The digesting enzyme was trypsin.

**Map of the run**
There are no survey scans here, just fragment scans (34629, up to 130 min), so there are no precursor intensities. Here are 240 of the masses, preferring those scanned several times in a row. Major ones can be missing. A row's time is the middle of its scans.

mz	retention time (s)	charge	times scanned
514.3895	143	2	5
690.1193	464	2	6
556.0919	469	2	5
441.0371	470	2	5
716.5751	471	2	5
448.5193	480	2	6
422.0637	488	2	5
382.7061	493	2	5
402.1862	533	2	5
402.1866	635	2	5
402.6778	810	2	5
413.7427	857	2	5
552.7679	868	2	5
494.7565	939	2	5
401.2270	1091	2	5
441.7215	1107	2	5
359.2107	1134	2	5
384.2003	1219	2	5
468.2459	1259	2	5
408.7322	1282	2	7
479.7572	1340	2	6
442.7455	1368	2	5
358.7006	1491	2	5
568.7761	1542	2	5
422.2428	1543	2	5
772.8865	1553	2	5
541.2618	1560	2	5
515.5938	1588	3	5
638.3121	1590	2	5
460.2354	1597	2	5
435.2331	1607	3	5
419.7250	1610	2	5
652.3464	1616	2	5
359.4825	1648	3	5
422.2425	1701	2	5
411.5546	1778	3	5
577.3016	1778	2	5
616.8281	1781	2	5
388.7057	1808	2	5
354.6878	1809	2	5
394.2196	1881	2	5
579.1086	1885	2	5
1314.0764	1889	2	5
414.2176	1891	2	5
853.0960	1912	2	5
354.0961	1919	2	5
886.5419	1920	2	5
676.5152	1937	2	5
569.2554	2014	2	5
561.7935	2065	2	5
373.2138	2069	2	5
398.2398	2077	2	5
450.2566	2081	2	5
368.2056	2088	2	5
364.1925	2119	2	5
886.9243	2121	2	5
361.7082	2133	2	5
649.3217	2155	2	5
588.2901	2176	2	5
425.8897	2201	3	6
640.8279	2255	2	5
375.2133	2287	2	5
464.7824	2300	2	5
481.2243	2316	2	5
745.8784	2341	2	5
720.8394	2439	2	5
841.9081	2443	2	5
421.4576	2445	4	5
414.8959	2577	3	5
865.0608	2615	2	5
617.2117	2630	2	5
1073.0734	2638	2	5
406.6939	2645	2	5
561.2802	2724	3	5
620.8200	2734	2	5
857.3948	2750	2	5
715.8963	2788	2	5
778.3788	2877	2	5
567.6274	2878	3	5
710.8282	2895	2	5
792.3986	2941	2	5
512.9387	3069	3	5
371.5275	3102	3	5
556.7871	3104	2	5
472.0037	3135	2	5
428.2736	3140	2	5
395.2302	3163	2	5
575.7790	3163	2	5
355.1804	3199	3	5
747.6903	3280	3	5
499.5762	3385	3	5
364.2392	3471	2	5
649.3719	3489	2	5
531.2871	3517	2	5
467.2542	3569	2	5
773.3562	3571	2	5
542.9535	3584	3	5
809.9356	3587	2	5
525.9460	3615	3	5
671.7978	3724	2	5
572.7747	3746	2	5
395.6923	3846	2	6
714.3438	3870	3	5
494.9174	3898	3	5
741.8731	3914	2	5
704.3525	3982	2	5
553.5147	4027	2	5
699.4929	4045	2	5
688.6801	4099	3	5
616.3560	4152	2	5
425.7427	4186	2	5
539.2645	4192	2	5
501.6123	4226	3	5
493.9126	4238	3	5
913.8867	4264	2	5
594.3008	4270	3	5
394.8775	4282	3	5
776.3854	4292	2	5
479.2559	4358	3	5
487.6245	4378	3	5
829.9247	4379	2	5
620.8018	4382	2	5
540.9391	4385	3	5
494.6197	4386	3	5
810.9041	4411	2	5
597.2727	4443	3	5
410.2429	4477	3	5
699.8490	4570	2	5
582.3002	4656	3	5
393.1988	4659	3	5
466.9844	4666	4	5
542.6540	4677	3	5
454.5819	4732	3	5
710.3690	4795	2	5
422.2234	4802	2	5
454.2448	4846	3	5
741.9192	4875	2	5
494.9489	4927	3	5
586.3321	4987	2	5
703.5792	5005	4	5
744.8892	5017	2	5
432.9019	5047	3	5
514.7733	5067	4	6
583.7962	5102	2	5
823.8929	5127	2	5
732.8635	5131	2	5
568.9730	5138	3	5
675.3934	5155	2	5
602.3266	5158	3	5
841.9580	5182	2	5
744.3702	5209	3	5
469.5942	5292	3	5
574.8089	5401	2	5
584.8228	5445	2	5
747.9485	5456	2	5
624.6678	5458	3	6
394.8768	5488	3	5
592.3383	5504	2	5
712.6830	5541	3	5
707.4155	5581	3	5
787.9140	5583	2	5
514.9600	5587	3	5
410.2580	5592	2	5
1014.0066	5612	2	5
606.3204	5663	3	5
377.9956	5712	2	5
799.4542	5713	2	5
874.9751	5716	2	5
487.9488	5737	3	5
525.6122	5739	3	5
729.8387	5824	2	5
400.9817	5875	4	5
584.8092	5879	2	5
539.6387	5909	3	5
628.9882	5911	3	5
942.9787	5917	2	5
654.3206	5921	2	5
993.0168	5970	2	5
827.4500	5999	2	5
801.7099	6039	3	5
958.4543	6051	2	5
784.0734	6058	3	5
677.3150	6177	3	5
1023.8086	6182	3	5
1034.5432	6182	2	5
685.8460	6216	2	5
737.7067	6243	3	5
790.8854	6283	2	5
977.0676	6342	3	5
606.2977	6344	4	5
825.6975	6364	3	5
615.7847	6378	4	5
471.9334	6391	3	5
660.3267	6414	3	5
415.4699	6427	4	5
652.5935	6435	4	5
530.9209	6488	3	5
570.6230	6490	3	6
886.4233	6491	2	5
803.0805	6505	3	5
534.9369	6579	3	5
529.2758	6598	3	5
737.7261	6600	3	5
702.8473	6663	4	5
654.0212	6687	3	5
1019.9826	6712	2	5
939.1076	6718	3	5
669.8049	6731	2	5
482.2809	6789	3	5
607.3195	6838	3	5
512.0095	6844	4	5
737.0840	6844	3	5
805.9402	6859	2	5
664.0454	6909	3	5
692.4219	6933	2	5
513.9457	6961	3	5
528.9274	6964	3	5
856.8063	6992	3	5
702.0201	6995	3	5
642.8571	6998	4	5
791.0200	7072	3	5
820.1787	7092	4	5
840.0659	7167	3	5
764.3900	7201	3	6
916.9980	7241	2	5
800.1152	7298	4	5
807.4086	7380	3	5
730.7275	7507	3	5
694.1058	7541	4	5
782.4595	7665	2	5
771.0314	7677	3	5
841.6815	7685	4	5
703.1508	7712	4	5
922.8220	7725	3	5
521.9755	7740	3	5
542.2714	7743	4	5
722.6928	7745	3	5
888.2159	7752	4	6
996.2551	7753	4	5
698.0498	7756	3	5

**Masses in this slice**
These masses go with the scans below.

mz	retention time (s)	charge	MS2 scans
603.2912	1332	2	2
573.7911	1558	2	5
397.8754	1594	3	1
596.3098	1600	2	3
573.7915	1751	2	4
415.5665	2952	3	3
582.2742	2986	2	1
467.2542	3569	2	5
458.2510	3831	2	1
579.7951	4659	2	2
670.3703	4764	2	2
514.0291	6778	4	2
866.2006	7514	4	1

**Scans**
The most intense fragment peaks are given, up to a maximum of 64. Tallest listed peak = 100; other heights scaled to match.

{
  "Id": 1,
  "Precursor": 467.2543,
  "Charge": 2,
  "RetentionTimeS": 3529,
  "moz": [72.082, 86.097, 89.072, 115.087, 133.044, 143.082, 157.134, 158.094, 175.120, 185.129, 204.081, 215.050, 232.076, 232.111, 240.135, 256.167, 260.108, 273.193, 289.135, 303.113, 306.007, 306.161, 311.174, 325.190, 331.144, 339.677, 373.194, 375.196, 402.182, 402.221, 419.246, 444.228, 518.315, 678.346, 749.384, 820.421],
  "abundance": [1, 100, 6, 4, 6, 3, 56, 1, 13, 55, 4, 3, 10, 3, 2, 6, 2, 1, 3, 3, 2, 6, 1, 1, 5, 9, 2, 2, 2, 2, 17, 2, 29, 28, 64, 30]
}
Fragment assignments: 86.097 = immonium L/I; 749.384 = y6; 157.134 = a2; 185.129 = b2; 820.421 = y7; 518.315 = y4; 678.346 = y5; 419.246 = y3; 175.120 = y1; 232.076 = internal AC[Carbamidomethyl]; 339.677 = y5 2+; 306.161 = y2; 133.044 = immonium C(cam); 256.167 = b3; 331.144 = internal AC[Carbamidomethyl]V; 115.087 = internal AA-CO; 204.081 = internal AC[Carbamidomethyl]-CO; 289.135 = y2-NH3; 143.082 = internal AA; 303.113 = internal AAC[Carbamidomethyl]; 232.111 = internal C[Carbamidomethyl]V-CO; 444.228 = internal AC[Carbamidomethyl]VI; 260.108 = internal C[Carbamidomethyl]V; 402.182 = internal AAC[Carbamidomethyl]V; 373.194 = internal C[Carbamidomethyl]VI; 375.196 = y6 2+; 402.221 = y3-NH3; 72.082 = immonium V; 158.094 = y1-NH3
Possible peptides:
1. LAAC[Carbamidomethyl]VIMR 99%

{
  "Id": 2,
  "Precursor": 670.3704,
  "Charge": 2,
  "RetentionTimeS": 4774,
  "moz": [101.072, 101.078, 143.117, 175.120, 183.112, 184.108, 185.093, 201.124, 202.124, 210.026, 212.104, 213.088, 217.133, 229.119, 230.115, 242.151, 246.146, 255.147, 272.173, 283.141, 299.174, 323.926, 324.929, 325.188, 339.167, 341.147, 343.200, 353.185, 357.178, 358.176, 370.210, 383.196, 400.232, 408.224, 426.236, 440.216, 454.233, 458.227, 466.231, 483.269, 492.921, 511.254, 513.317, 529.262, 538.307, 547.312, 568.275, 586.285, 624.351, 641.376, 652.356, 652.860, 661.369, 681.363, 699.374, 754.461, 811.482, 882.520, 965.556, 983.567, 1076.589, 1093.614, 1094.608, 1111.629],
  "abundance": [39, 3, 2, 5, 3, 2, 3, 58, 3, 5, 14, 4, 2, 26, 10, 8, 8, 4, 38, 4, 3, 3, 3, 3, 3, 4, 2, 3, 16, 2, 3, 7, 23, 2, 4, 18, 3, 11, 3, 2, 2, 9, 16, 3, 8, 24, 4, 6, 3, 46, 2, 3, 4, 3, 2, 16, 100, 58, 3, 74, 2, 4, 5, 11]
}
Fragment assignments: 811.482 = y7; 983.567 = y9; 882.520 = y8; 201.124 = a2; 641.376 = y5; 101.072 = immonium Q; 272.173 = y2; 229.119 = b2; 547.312 = y10-H2O 2+; 400.232 = y3; 440.216 = b4-H2O; 513.317 = y4; 357.178 = b3; 754.461 = y6; 212.104 = internal QT-H2O; 1111.629 = y10; 458.227 = b4; 230.115 = internal QT; 511.254 = b5-H2O; 242.151 = internal LQ; 586.285 = b6; 175.120 = y1; 1094.608 = y10-NH3; 568.275 = b6-H2O; 255.147 = y2-NH3; 661.369 = prec-H2O 2+; 1093.614 = y10-H2O; 370.210 = internal QIQ; 624.351 = y5-NH3; 339.167 = b3-H2O; 681.363 = b7-H2O; 299.174 = internal GIQ; 965.556 = y9-H2O; 325.188 = internal LQT-H2O; 529.262 = b5; 343.200 = internal LQT; 699.374 = b7; 358.176 = internal QTAG
Possible peptides:
1. DLQTAGIQIQPR 99%

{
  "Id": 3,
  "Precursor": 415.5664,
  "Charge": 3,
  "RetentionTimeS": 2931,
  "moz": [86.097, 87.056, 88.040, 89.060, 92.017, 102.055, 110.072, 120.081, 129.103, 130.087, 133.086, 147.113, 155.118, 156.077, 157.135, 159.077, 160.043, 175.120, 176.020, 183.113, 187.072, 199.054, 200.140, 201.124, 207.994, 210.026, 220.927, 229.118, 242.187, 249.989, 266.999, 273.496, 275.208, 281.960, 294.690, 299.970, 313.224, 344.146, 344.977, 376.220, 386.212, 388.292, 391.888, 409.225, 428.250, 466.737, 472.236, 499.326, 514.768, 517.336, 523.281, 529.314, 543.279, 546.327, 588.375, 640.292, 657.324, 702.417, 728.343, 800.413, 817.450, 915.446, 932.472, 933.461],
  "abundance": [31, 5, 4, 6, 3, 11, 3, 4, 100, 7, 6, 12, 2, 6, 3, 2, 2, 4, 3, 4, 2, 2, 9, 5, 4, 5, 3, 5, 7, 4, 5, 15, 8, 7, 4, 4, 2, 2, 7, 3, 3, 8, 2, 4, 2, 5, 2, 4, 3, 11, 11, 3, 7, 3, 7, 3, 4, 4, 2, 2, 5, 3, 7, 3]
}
Fragment assignments: 129.103 = y1-H2O; 86.097 = immonium L/I; 147.113 = y1; 523.281 = y9 2+; 517.336 = y4; 102.055 = immonium E; 200.140 = b2; 388.292 = y3; 275.208 = y2; 932.472 = y8; 588.375 = y5; 130.087 = y1-NH3; 543.279 = b5; 87.056 = immonium N; 817.450 = y7; 466.737 = y8 2+; 183.113 = b2-NH3; 657.324 = b6; 499.326 = y4-H2O; 88.040 = immonium D; 409.225 = y7 2+; 294.690 = y5 2+; 702.417 = y6; 915.446 = y8-NH3; 514.768 = y9-NH3 2+; 640.292 = b6-NH3; 391.888 = y10 3+; 313.224 = b3; 428.250 = b4; 800.413 = y7-NH3; 344.146 = internal LDD
Possible peptides:
1. AKLDDNAELKK 99%

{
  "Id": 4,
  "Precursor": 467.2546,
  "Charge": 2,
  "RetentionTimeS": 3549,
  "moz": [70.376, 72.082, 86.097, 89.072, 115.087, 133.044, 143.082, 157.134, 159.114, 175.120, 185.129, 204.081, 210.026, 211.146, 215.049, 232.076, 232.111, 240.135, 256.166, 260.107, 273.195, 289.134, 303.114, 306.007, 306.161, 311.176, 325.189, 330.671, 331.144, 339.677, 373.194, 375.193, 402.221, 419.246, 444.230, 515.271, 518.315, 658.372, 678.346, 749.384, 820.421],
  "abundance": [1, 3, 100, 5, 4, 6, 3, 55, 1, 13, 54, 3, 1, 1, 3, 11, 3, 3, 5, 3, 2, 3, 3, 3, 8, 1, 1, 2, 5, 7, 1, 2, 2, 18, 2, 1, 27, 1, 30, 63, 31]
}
Same precursor as scan 1 and at about the same time. The peaks in common include scan 1's y2, y3, y4, y5, y5 2+, y6, y6 2+ and y7.
Fragment assignments: 86.097 = immonium L/I; 749.384 = y6; 157.134 = a2; 185.129 = b2; 820.421 = y7; 678.346 = y5; 518.315 = y4; 419.246 = y3; 175.120 = y1; 232.076 = internal AC[Carbamidomethyl]; 306.161 = y2; 339.677 = y5 2+; 133.044 = immonium C(cam); 331.144 = internal AC[Carbamidomethyl]V; 256.166 = b3; 115.087 = internal AA-CO; 289.134 = y2-NH3; 303.114 = internal AAC[Carbamidomethyl]; 204.081 = internal AC[Carbamidomethyl]-CO; 143.082 = internal AA; 260.107 = internal C[Carbamidomethyl]V; 232.111 = internal C[Carbamidomethyl]V-CO; 72.082 = immonium V; 375.193 = y6 2+; 402.221 = y3-NH3; 444.230 = internal AC[Carbamidomethyl]VI; 373.194 = internal C[Carbamidomethyl]VI; 515.271 = b5
Possible peptides:
1. LAAC[Carbamidomethyl]VIMR 99%

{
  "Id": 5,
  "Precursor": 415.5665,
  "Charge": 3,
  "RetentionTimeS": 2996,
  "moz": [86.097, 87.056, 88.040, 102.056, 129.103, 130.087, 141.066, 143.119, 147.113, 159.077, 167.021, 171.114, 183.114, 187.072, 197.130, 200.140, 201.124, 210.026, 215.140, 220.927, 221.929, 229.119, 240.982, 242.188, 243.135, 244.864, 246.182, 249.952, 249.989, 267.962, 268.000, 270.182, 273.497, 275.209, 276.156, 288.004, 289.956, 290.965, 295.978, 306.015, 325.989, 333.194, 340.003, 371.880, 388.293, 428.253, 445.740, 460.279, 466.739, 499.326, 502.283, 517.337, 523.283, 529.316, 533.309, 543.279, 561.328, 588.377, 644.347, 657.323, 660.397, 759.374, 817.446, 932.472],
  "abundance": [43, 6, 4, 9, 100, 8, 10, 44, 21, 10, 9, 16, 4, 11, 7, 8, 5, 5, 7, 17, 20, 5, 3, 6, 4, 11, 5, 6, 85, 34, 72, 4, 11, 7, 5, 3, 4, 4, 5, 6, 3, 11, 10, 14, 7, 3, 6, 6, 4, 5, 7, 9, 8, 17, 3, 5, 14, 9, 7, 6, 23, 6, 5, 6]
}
The same precursor as scan 3. Shared peaks include that scan's y2, y3, y4, y5, y7, y8, y8 2+ and y9 2+.
Fragment assignments: 129.103 = y1-H2O; 86.097 = immonium L/I; 147.113 = y1; 102.056 = immonium E; 517.337 = y4; 588.377 = y5; 200.140 = b2; 130.087 = y1-NH3; 523.283 = y9 2+; 388.293 = y3; 275.209 = y2; 932.472 = y8; 87.056 = immonium N; 657.323 = b6; 543.279 = b5; 499.326 = y4-H2O; 817.446 = y7; 183.114 = b2-NH3; 466.739 = y8 2+; 88.040 = immonium D; 428.253 = b4
Possible peptides:
1. AKLDDNAELKK 99%

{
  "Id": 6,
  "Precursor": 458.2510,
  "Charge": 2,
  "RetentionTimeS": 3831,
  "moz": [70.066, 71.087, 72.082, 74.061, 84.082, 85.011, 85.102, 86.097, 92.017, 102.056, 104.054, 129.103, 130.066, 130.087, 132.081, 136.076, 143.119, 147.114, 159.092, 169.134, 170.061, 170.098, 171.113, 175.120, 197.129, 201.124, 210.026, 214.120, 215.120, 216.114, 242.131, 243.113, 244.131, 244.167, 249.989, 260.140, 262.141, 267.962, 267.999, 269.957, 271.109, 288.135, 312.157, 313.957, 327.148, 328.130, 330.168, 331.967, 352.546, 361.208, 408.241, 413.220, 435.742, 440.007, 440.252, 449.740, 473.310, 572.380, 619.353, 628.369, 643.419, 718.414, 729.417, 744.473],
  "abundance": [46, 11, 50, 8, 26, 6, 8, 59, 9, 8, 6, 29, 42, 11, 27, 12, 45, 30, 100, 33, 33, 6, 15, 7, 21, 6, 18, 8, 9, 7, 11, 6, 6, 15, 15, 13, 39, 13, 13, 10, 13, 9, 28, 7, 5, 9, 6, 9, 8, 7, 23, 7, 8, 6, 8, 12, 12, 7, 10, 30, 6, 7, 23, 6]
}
Fragment assignments: 159.092 = immonium W; 86.097 = immonium L/I; 72.082 = immonium V; 70.066 = immonium P; 143.119 = internal GI-CO; 262.141 = y2; 169.134 = internal PV-CO; 147.114 = y1; 628.369 = y6; 129.103 = y1-H2O; 312.157 = internal PVD; 84.082 = immonium K-NH3; 729.417 = y7; 197.129 = internal PV; 171.113 = internal GI; 260.140 = a2; 449.740 = prec-NH3 2+; 130.087 = y1-NH3; 288.135 = b2; 74.061 = immonium T; 440.252 = y4-H2O; 361.208 = y3; 244.131 = y2-H2O; 327.148 = b3-H2O
Possible peptides:
1. WTGIPVDK 99%

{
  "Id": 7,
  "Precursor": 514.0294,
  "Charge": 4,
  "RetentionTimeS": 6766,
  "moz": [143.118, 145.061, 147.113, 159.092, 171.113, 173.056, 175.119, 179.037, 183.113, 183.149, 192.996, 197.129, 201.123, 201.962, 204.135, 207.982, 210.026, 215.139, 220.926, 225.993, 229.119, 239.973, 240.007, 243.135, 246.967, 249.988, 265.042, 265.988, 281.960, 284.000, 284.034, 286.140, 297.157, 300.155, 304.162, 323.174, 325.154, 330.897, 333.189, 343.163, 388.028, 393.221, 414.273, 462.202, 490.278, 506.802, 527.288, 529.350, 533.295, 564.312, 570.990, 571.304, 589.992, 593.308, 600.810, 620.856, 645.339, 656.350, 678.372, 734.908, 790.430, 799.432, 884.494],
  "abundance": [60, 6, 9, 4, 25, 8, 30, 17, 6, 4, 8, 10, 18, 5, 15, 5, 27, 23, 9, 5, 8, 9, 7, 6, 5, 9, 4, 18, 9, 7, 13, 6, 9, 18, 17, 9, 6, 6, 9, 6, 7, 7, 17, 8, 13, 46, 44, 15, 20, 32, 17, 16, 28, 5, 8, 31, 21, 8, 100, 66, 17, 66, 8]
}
Fragment assignments: 678.372 = y11 2+; 799.432 = y13 2+; 734.908 = y12 2+; 143.118 = internal LG-CO; 506.802 = y8 2+; 564.312 = y9 2+; 620.856 = y10 2+; 175.119 = y1; 589.992 = y15 3+; 171.113 = internal LG; 215.139 = internal IE-CO; 533.295 = y13 3+; 300.155 = internal GIE; 201.123 = internal DL-CO; 304.162 = y2; 790.430 = y13-H2O 2+; 570.990 = y14 3+; 571.304 = y4-H2O; 490.278 = y12 3+; 197.129 = internal VP; 173.056 = b2; 229.119 = internal DL; 884.494 = y7; 393.221 = y6 2+; 286.140 = b3; 325.154 = b4-H2O; 243.135 = internal IE; 343.163 = b4; 145.061 = a2
Possible peptides:
1. GDLGIELDLDKVPVREER 99%

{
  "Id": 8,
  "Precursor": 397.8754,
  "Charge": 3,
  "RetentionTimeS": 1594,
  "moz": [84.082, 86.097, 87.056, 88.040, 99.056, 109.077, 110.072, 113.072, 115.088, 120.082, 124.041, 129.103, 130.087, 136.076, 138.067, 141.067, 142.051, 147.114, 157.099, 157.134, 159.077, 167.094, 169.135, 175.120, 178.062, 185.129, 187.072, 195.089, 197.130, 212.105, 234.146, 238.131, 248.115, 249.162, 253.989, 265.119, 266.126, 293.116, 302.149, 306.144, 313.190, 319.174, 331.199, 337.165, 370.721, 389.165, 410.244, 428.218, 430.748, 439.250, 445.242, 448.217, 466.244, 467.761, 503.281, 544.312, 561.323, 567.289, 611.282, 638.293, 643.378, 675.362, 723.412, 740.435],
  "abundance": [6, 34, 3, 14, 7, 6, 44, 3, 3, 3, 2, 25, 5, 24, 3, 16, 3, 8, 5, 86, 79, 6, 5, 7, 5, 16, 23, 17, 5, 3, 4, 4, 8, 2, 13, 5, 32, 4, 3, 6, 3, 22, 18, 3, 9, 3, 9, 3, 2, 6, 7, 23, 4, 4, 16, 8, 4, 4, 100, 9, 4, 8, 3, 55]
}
Fragment assignments: 159.077 = a2; 740.435 = y7; 110.072 = immonium H; 266.126 = internal AGH; 129.103 = y1-H2O; 187.072 = b2; 331.199 = y3; 503.281 = y10 2+; 88.040 = a1; 370.721 = y7 2+; 410.244 = internal PVVN; 147.114 = y1; 544.312 = y5; 445.242 = y4; 84.082 = immonium K-NH3; 439.250 = y8 2+; 130.087 = y1-NH3; 157.099 = y3-H2O 2+; 234.146 = y2; 643.378 = y6; 467.761 = y9 2+; 428.218 = y4-NH3; 337.165 = internal AAGH; 313.190 = y3-H2O; 87.056 = immonium N; 723.412 = y7-NH3
Possible peptides:
1. DAAGHPVVNPSK 99%

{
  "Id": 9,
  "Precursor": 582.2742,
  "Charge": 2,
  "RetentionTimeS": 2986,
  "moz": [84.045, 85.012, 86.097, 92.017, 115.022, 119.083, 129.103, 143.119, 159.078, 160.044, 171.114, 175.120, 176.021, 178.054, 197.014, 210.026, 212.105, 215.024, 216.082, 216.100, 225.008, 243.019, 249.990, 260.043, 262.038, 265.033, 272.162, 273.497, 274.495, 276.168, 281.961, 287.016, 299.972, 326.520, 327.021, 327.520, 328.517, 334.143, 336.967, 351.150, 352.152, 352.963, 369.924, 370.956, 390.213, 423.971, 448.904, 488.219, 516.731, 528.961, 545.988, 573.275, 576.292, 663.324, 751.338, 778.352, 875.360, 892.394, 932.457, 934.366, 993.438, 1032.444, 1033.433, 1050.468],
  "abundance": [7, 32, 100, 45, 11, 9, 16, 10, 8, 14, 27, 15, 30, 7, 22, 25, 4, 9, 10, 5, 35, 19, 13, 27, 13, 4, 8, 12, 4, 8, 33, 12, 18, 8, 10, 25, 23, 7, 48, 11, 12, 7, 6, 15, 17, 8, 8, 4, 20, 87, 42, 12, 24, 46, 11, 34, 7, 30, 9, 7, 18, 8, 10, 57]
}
Fragment assignments: 86.097 = immonium L/I; 1050.468 = y9; 663.324 = y5; 778.352 = y6; 892.394 = y7; 171.114 = b2; 576.292 = y4; 516.731 = y9-H2O 2+; 993.438 = y8; 390.213 = y3; 175.120 = y1; 573.275 = prec-H2O 2+; 143.119 = a2; 1033.433 = y9-NH3; 272.162 = b3; 276.168 = y2; 875.360 = y7-NH3; 488.219 = y8-H2O 2+
Possible peptides:
1. IGTNDSWNTR 99%

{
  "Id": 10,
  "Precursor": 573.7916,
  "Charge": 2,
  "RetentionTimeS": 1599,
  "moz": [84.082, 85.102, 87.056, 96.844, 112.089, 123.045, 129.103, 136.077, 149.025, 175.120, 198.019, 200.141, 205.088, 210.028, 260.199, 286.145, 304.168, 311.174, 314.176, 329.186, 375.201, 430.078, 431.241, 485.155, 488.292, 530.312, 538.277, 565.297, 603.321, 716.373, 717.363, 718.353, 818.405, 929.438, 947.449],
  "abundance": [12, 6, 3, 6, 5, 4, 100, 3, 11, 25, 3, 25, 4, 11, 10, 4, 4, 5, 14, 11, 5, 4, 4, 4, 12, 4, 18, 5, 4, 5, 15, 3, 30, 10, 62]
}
Fragment assignments: 947.449 = y8; 818.405 = y7; 200.141 = b2; 175.120 = y1; 538.277 = y9 2+; 717.363 = y6; 314.176 = internal LAE; 84.082 = immonium K-NH3; 488.292 = y4; 329.186 = b3; 929.438 = y8-H2O; 112.089 = immonium R-NH3; 311.174 = b3-H2O; 375.201 = y3; 603.321 = y5; 304.168 = y2; 87.056 = immonium N
Possible peptides:
1. AKETNDLAER 99%

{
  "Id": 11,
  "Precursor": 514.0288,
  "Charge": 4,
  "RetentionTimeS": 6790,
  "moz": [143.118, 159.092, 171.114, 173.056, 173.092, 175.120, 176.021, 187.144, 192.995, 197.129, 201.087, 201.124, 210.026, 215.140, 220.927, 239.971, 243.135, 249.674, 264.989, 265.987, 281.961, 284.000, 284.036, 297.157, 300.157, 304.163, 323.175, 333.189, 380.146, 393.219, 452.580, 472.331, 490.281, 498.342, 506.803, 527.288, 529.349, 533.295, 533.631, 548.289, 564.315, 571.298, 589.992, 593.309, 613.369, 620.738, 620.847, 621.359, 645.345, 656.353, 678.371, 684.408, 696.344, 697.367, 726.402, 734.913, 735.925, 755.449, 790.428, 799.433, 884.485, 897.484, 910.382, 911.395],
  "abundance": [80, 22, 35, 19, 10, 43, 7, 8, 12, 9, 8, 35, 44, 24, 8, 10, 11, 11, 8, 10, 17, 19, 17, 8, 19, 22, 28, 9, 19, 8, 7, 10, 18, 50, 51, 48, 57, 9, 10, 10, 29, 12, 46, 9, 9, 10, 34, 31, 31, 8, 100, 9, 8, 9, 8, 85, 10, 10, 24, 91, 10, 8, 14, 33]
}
Same precursor as scan 7 and at about the same time. Shared peaks include scan 7's y9 2+, y10 2+, y11 2+, y12 2+, y12 3+, y13 2+, y13 3+ and y15 3+.
Fragment assignments: 678.371 = y11 2+; 799.433 = y13 2+; 734.913 = y12 2+; 143.118 = internal LG-CO; 506.803 = y8 2+; 589.992 = y15 3+; 175.120 = y1; 171.114 = internal LG; 620.847 = y10 2+; 564.315 = y9 2+; 215.140 = internal IE-CO; 790.428 = y13-H2O 2+; 304.163 = y2; 300.157 = internal GIE; 173.056 = b2; 490.281 = y12 3+; 571.298 = y4-H2O; 243.135 = internal IE; 533.631 = y13 3+ isotope; 884.485 = y7; 533.295 = y13 3+; 197.129 = internal VP; 393.219 = y6 2+; 726.402 = y12-NH3 2+; 452.580 = y11 3+
Possible peptides:
1. GDLGIELDLDKVPVREER 99%

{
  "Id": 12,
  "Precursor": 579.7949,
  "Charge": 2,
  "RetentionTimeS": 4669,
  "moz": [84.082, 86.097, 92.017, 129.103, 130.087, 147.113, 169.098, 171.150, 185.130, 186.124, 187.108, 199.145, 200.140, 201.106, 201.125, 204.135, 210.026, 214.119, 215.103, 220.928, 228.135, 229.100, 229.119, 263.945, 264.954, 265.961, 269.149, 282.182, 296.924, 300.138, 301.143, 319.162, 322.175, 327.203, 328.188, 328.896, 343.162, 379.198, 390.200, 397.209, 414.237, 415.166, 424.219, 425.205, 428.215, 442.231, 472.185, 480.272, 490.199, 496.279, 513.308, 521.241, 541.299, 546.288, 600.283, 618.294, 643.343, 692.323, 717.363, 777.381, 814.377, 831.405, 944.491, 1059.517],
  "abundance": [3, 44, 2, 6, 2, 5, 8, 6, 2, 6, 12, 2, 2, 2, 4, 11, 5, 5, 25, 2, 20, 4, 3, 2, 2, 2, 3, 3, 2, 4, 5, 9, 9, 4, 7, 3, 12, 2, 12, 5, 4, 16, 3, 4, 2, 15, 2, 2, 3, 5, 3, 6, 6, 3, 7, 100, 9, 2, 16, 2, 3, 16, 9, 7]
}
Fragment assignments: 618.294 = y6; 86.097 = immonium L/I; 215.103 = b2; 228.135 = internal LN; 717.363 = y7; 415.166 = internal PMAD; 831.405 = y8; 442.231 = b4; 187.108 = a2; 390.200 = y4; 343.162 = internal DLN; 204.135 = y2; 944.491 = y9; 319.162 = y3; 600.283 = y6-H2O; 1059.517 = y10; 328.188 = b3; 186.124 = y2-H2O; 541.299 = b5; 129.103 = y1-H2O; 521.241 = y5; 147.113 = y1; 214.119 = internal NV; 425.205 = b4-NH3; 327.203 = internal LNV; 414.237 = a4; 229.100 = internal PM; 300.138 = internal PMA; 201.125 = internal DL-CO; 424.219 = b4-H2O; 84.082 = immonium K-NH3; 229.119 = internal DL; 513.308 = a5; 814.377 = y8-NH3; 200.140 = internal LN-CO; 472.185 = internal PMADG; 130.087 = y1-NH3; 201.106 = internal PM-CO
Possible peptides:
1. VDLNVPMADGK 99%

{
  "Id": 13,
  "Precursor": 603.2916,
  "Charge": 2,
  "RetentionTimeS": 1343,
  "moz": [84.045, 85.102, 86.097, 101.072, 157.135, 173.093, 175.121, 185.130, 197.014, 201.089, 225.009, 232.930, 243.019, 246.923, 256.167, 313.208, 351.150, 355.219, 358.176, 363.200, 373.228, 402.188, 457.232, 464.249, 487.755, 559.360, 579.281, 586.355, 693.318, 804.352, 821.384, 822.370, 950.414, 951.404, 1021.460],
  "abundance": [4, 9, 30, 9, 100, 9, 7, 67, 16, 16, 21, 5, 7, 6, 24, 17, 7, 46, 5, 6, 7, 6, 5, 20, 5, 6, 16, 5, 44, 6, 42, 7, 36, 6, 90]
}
Fragment assignments: 157.135 = a2; 1021.460 = y9; 185.130 = b2; 693.318 = y6; 821.384 = y7; 950.414 = y8; 86.097 = immonium L/I; 256.167 = b3; 464.249 = y4; 201.089 = internal AE; 579.281 = y5; 101.072 = immonium Q; 173.093 = internal AE-CO; 175.121 = y1; 402.188 = y7-H2O 2+; 363.200 = y3; 804.352 = y7-NH3; 84.045 = immonium E-H2O
Possible peptides:
1. AIAEQNDTSTR 99%

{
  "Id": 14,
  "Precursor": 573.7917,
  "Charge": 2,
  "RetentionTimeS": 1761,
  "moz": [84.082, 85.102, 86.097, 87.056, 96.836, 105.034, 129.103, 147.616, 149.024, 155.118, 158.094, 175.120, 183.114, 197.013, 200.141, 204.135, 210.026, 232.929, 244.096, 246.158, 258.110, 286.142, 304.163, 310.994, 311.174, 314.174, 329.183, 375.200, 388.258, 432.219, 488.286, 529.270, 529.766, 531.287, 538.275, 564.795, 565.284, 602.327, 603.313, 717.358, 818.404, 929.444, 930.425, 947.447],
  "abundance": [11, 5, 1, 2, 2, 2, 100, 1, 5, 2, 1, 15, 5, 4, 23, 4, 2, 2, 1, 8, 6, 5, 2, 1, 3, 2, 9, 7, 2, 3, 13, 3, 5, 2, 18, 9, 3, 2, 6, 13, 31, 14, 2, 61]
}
The same precursor as scan 10, but 3 min later. The peaks in common include that scan's y2, y3, y4, y5, y6, y7, y8 and y9 2+.
Fragment assignments: 947.447 = y8; 818.404 = y7; 200.141 = b2; 538.275 = y9 2+; 175.120 = y1; 929.444 = y8-H2O; 717.358 = y6; 488.286 = y4; 84.082 = immonium K-NH3; 329.183 = b3; 375.200 = y3; 603.313 = y5; 183.114 = b2-NH3; 529.766 = y9-NH3 2+; 565.284 = prec-NH3 2+; 311.174 = b3-H2O; 529.270 = y9-H2O 2+; 314.174 = internal LAE; 930.425 = y8-NH3; 87.056 = immonium N; 304.163 = y2; 86.097 = immonium L/I; 158.094 = y1-NH3
Possible peptides:
1. AKETNDLAER 99%

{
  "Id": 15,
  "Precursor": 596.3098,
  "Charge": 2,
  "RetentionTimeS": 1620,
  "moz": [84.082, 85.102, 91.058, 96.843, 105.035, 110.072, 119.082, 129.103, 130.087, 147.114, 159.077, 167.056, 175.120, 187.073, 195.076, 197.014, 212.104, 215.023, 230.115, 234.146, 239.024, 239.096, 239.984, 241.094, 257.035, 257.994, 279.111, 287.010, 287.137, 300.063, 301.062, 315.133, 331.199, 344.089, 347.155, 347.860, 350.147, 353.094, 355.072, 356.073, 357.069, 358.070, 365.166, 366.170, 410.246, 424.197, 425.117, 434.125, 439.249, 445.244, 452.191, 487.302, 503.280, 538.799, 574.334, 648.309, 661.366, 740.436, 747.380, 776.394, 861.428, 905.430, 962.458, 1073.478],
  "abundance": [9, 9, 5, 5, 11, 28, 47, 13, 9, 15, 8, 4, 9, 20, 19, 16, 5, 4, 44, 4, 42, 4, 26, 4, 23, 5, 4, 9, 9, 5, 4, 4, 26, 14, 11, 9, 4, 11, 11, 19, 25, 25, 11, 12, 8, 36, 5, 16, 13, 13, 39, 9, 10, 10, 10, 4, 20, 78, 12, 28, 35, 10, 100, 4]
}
Same neutral mass as scan 8, at another charge and at about the same time. The peaks in common include scan 8's b2, y1, y2, y3, y4, y7, y8 2+ and y10 2+.
Fragment assignments: 740.436 = y7; 230.115 = a3; 452.191 = b5; 424.197 = a5; 861.428 = b9; 110.072 = immonium H; 331.199 = y3; 187.073 = b2; 147.114 = y1; 439.249 = y8 2+; 445.244 = y4; 129.103 = y1-H2O; 747.380 = b8; 538.799 = y11 2+; 503.280 = y10 2+; 130.087 = y1-NH3; 84.082 = immonium K-NH3; 159.077 = a2; 410.246 = internal PVVN; 234.146 = y2; 315.133 = b4; 648.309 = b7
Possible peptides:
1. DAAGHPVVNPSK 99%
Further peaks fit a co-eluting peptide: TQGEDSSAQLR, charge 2, m/z 596.28; its peaks: 175.120 = y1; 287.137 = b3; 487.302 = y4; 574.334 = y5; 661.366 = y6; 776.394 = y7; 962.458 = y9

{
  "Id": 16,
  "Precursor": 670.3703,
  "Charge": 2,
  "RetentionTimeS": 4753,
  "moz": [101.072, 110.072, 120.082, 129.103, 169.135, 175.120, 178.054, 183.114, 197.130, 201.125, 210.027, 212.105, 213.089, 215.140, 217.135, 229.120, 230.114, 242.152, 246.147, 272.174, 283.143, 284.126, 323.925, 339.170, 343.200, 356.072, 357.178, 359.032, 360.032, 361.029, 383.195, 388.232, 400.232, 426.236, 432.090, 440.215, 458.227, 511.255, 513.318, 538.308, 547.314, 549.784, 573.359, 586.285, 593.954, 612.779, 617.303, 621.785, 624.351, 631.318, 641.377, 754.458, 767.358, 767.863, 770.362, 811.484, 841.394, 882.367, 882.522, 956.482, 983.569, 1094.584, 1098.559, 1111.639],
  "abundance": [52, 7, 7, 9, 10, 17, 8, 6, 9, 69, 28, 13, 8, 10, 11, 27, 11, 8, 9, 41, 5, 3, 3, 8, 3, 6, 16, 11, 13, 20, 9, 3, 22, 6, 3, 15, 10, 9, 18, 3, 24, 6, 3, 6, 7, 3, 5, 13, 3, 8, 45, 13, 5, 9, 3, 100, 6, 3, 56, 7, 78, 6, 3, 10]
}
The same precursor as scan 2 and at about the same time. The peaks in common include scan 2's y3, y4, y5, y6, y7, y8, y9 and y10.
Fragment assignments: 811.484 = y7; 983.569 = y9; 201.125 = a2; 882.522 = y8; 101.072 = immonium Q; 641.377 = y5; 272.174 = y2; 229.120 = b2; 547.314 = y10-H2O 2+; 400.232 = y3; 513.318 = y4; 175.120 = y1; 357.178 = b3; 440.215 = b4-H2O; 754.458 = y6; 212.105 = internal QT-H2O; 230.114 = internal QT; 458.227 = b4; 1111.639 = y10; 511.255 = b5-H2O; 339.170 = b3-H2O; 242.152 = internal LQ; 586.285 = b6; 624.351 = y5-NH3; 343.200 = internal LQT
Possible peptides:
1. DLQTAGIQIQPR 99%

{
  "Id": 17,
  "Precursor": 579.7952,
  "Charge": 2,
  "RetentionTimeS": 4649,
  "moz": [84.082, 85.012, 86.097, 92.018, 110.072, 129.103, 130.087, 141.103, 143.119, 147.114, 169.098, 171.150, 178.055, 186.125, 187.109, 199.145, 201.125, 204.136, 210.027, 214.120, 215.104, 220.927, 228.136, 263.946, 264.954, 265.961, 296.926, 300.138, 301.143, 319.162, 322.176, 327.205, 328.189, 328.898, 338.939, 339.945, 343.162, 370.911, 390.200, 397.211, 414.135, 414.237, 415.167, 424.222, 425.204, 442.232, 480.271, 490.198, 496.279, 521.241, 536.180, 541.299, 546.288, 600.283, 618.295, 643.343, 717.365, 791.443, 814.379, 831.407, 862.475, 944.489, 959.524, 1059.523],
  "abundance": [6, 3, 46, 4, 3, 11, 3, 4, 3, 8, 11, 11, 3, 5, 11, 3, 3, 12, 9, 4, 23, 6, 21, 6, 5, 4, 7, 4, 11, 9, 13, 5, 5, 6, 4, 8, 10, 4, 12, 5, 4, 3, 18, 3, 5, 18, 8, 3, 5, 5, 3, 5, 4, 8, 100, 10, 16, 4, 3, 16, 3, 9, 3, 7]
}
The same precursor as scan 12 and at about the same time. Shared peaks include that scan's y3, y4, y5, y6, y7, y8, y9 and y10.
Fragment assignments: 618.295 = y6; 86.097 = immonium L/I; 215.104 = b2; 228.136 = internal LN; 415.167 = internal PMAD; 442.232 = b4; 831.407 = y8; 717.365 = y7; 204.136 = y2; 390.200 = y4; 187.109 = a2; 129.103 = y1-H2O; 343.162 = internal DLN; 944.489 = y9; 319.162 = y3; 147.114 = y1; 600.283 = y6-H2O; 1059.523 = y10; 84.082 = immonium K-NH3; 541.299 = b5; 521.241 = y5; 328.189 = b3; 327.205 = internal LNV; 425.204 = b4-NH3; 186.125 = y2-H2O; 300.138 = internal PMA; 214.120 = internal NV; 414.237 = a4; 814.379 = y8-NH3; 424.222 = b4-H2O; 130.087 = y1-NH3
Possible peptides:
1. VDLNVPMADGK 99%

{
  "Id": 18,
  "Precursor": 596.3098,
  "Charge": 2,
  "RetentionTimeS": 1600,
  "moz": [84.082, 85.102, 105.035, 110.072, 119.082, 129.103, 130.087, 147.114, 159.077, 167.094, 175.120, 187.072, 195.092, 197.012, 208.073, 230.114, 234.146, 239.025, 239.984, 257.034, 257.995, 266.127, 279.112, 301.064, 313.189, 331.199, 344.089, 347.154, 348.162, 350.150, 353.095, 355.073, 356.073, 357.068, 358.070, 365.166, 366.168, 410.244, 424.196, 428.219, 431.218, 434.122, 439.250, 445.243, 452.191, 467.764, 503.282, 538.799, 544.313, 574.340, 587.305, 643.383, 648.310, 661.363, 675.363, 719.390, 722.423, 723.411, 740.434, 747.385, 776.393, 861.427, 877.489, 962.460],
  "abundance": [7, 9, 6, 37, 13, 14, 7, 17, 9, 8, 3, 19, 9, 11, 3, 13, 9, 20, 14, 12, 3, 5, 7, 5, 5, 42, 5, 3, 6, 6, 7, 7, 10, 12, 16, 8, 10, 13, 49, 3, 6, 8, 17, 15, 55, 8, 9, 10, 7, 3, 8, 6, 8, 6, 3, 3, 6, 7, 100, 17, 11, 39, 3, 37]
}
Same precursor as scan 15 and at about the same time. The peaks in common include scan 15's y1, y2, y3, y4, y7, y8 2+, y10 2+ and y11 2+.
Fragment assignments: 740.434 = y7; 452.191 = b5; 424.196 = a5; 331.199 = y3; 861.427 = b9; 110.072 = immonium H; 187.072 = b2; 747.385 = b8; 147.114 = y1; 439.250 = y8 2+; 445.243 = y4; 129.103 = y1-H2O; 230.114 = a3; 410.244 = internal PVVN; 538.799 = y11 2+; 159.077 = a2; 234.146 = y2; 503.282 = y10 2+; 648.310 = b7; 587.305 = prec-H2O 2+; 467.764 = y9 2+; 84.082 = immonium K-NH3; 544.313 = y5; 130.087 = y1-NH3; 723.411 = y7-NH3; 431.218 = b9 2+; 722.423 = y7-H2O; 643.383 = y6; 266.127 = internal AGH; 313.189 = y3-H2O; 877.489 = y8; 719.390 = a8; 428.219 = y4-NH3
Possible peptides:
1. DAAGHPVVNPSK 99%

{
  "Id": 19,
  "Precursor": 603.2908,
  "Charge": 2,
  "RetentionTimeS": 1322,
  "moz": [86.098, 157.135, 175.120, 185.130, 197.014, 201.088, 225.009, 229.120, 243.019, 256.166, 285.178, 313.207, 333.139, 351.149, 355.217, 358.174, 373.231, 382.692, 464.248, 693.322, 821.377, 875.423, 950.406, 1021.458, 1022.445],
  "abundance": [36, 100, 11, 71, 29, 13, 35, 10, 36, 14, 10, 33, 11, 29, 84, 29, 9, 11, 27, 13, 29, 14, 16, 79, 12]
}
The same precursor as scan 13 and at about the same time. Shared peaks include that scan's b2, b3, y1, y4, y6, y7 and y9.
Fragment assignments: 157.135 = a2; 1021.458 = y9; 185.130 = b2; 86.098 = immonium L/I; 821.377 = y7; 464.248 = y4; 256.166 = b3; 201.088 = internal AE; 693.322 = y6; 175.120 = y1
Possible peptides:
1. AIAEQNDTSTR 99%

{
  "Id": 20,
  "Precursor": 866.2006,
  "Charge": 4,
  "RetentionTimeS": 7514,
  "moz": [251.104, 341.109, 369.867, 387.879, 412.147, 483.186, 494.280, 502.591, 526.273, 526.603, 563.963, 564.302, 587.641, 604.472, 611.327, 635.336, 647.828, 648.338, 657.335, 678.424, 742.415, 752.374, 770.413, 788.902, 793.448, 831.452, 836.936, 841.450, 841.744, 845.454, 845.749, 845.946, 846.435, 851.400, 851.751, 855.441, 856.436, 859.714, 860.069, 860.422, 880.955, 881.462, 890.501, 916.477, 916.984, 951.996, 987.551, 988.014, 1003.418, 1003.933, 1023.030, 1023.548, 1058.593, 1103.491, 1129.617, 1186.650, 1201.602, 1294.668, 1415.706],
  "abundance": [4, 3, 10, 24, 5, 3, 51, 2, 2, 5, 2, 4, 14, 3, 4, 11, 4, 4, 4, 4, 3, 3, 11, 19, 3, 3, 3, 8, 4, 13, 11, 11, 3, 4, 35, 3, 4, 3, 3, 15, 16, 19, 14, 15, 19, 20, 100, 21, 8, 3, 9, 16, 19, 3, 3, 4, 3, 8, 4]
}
Fragment assignments: 987.551 = y9; 494.280 = y9 2+; 951.996 = b19 2+; 788.902 = b15 2+; 1058.593 = y10; 916.984 = b18 2+ isotope; 881.462 = b17 2+ isotope; 880.955 = b17 2+; 916.477 = b18 2+; 890.501 = y8; 587.641 = b17 3+; 845.454 = b16 2+; 1023.030 = b21 2+; 1294.668 = b12; 526.603 = b15 3+ isotope; 611.327 = b18 3+; 1186.650 = y12; 647.828 = b12 2+; 564.302 = b16 3+ isotope; 678.424 = y6; 1415.706 = y14; 1201.602 = b25 2+; 1129.617 = y11; 836.936 = b16-NH3 2+; 793.448 = y7; 526.273 = b15 3+; 502.591 = b14 3+; 563.963 = b16 3+
Possible peptides:
1. KALPGDHFPSPFPNAIAAAAANN[Deamidated]GAAPPDFSLIAK isolated at M+2 75%
2. KALPGDHFPSPFPNAIAAAAAN[Deamidated]NGAAPPDFSLIAK isolated at M+2 15%

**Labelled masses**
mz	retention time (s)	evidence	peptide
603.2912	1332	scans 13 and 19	AIAEQNDTSTR
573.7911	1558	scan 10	AKETNDLAER
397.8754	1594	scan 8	DAAGHPVVNPSK
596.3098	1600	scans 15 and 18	DAAGHPVVNPSK
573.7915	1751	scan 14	AKETNDLAER
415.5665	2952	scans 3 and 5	AKLDDNAELKK
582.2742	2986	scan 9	IGTNDSWNTR
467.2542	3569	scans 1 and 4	LAAC[Carbamidomethyl]VIMR
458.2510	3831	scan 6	WTGIPVDK
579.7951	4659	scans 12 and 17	VDLNVPMADGK
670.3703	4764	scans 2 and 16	DLQTAGIQIQPR
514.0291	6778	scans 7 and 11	GDLGIELDLDKVPVREER
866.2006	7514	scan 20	KALPGDHFPSPFPNAIAAAAANN[Deamidated]GAAPPDFSLIAK isolated at M+2 (uncertain)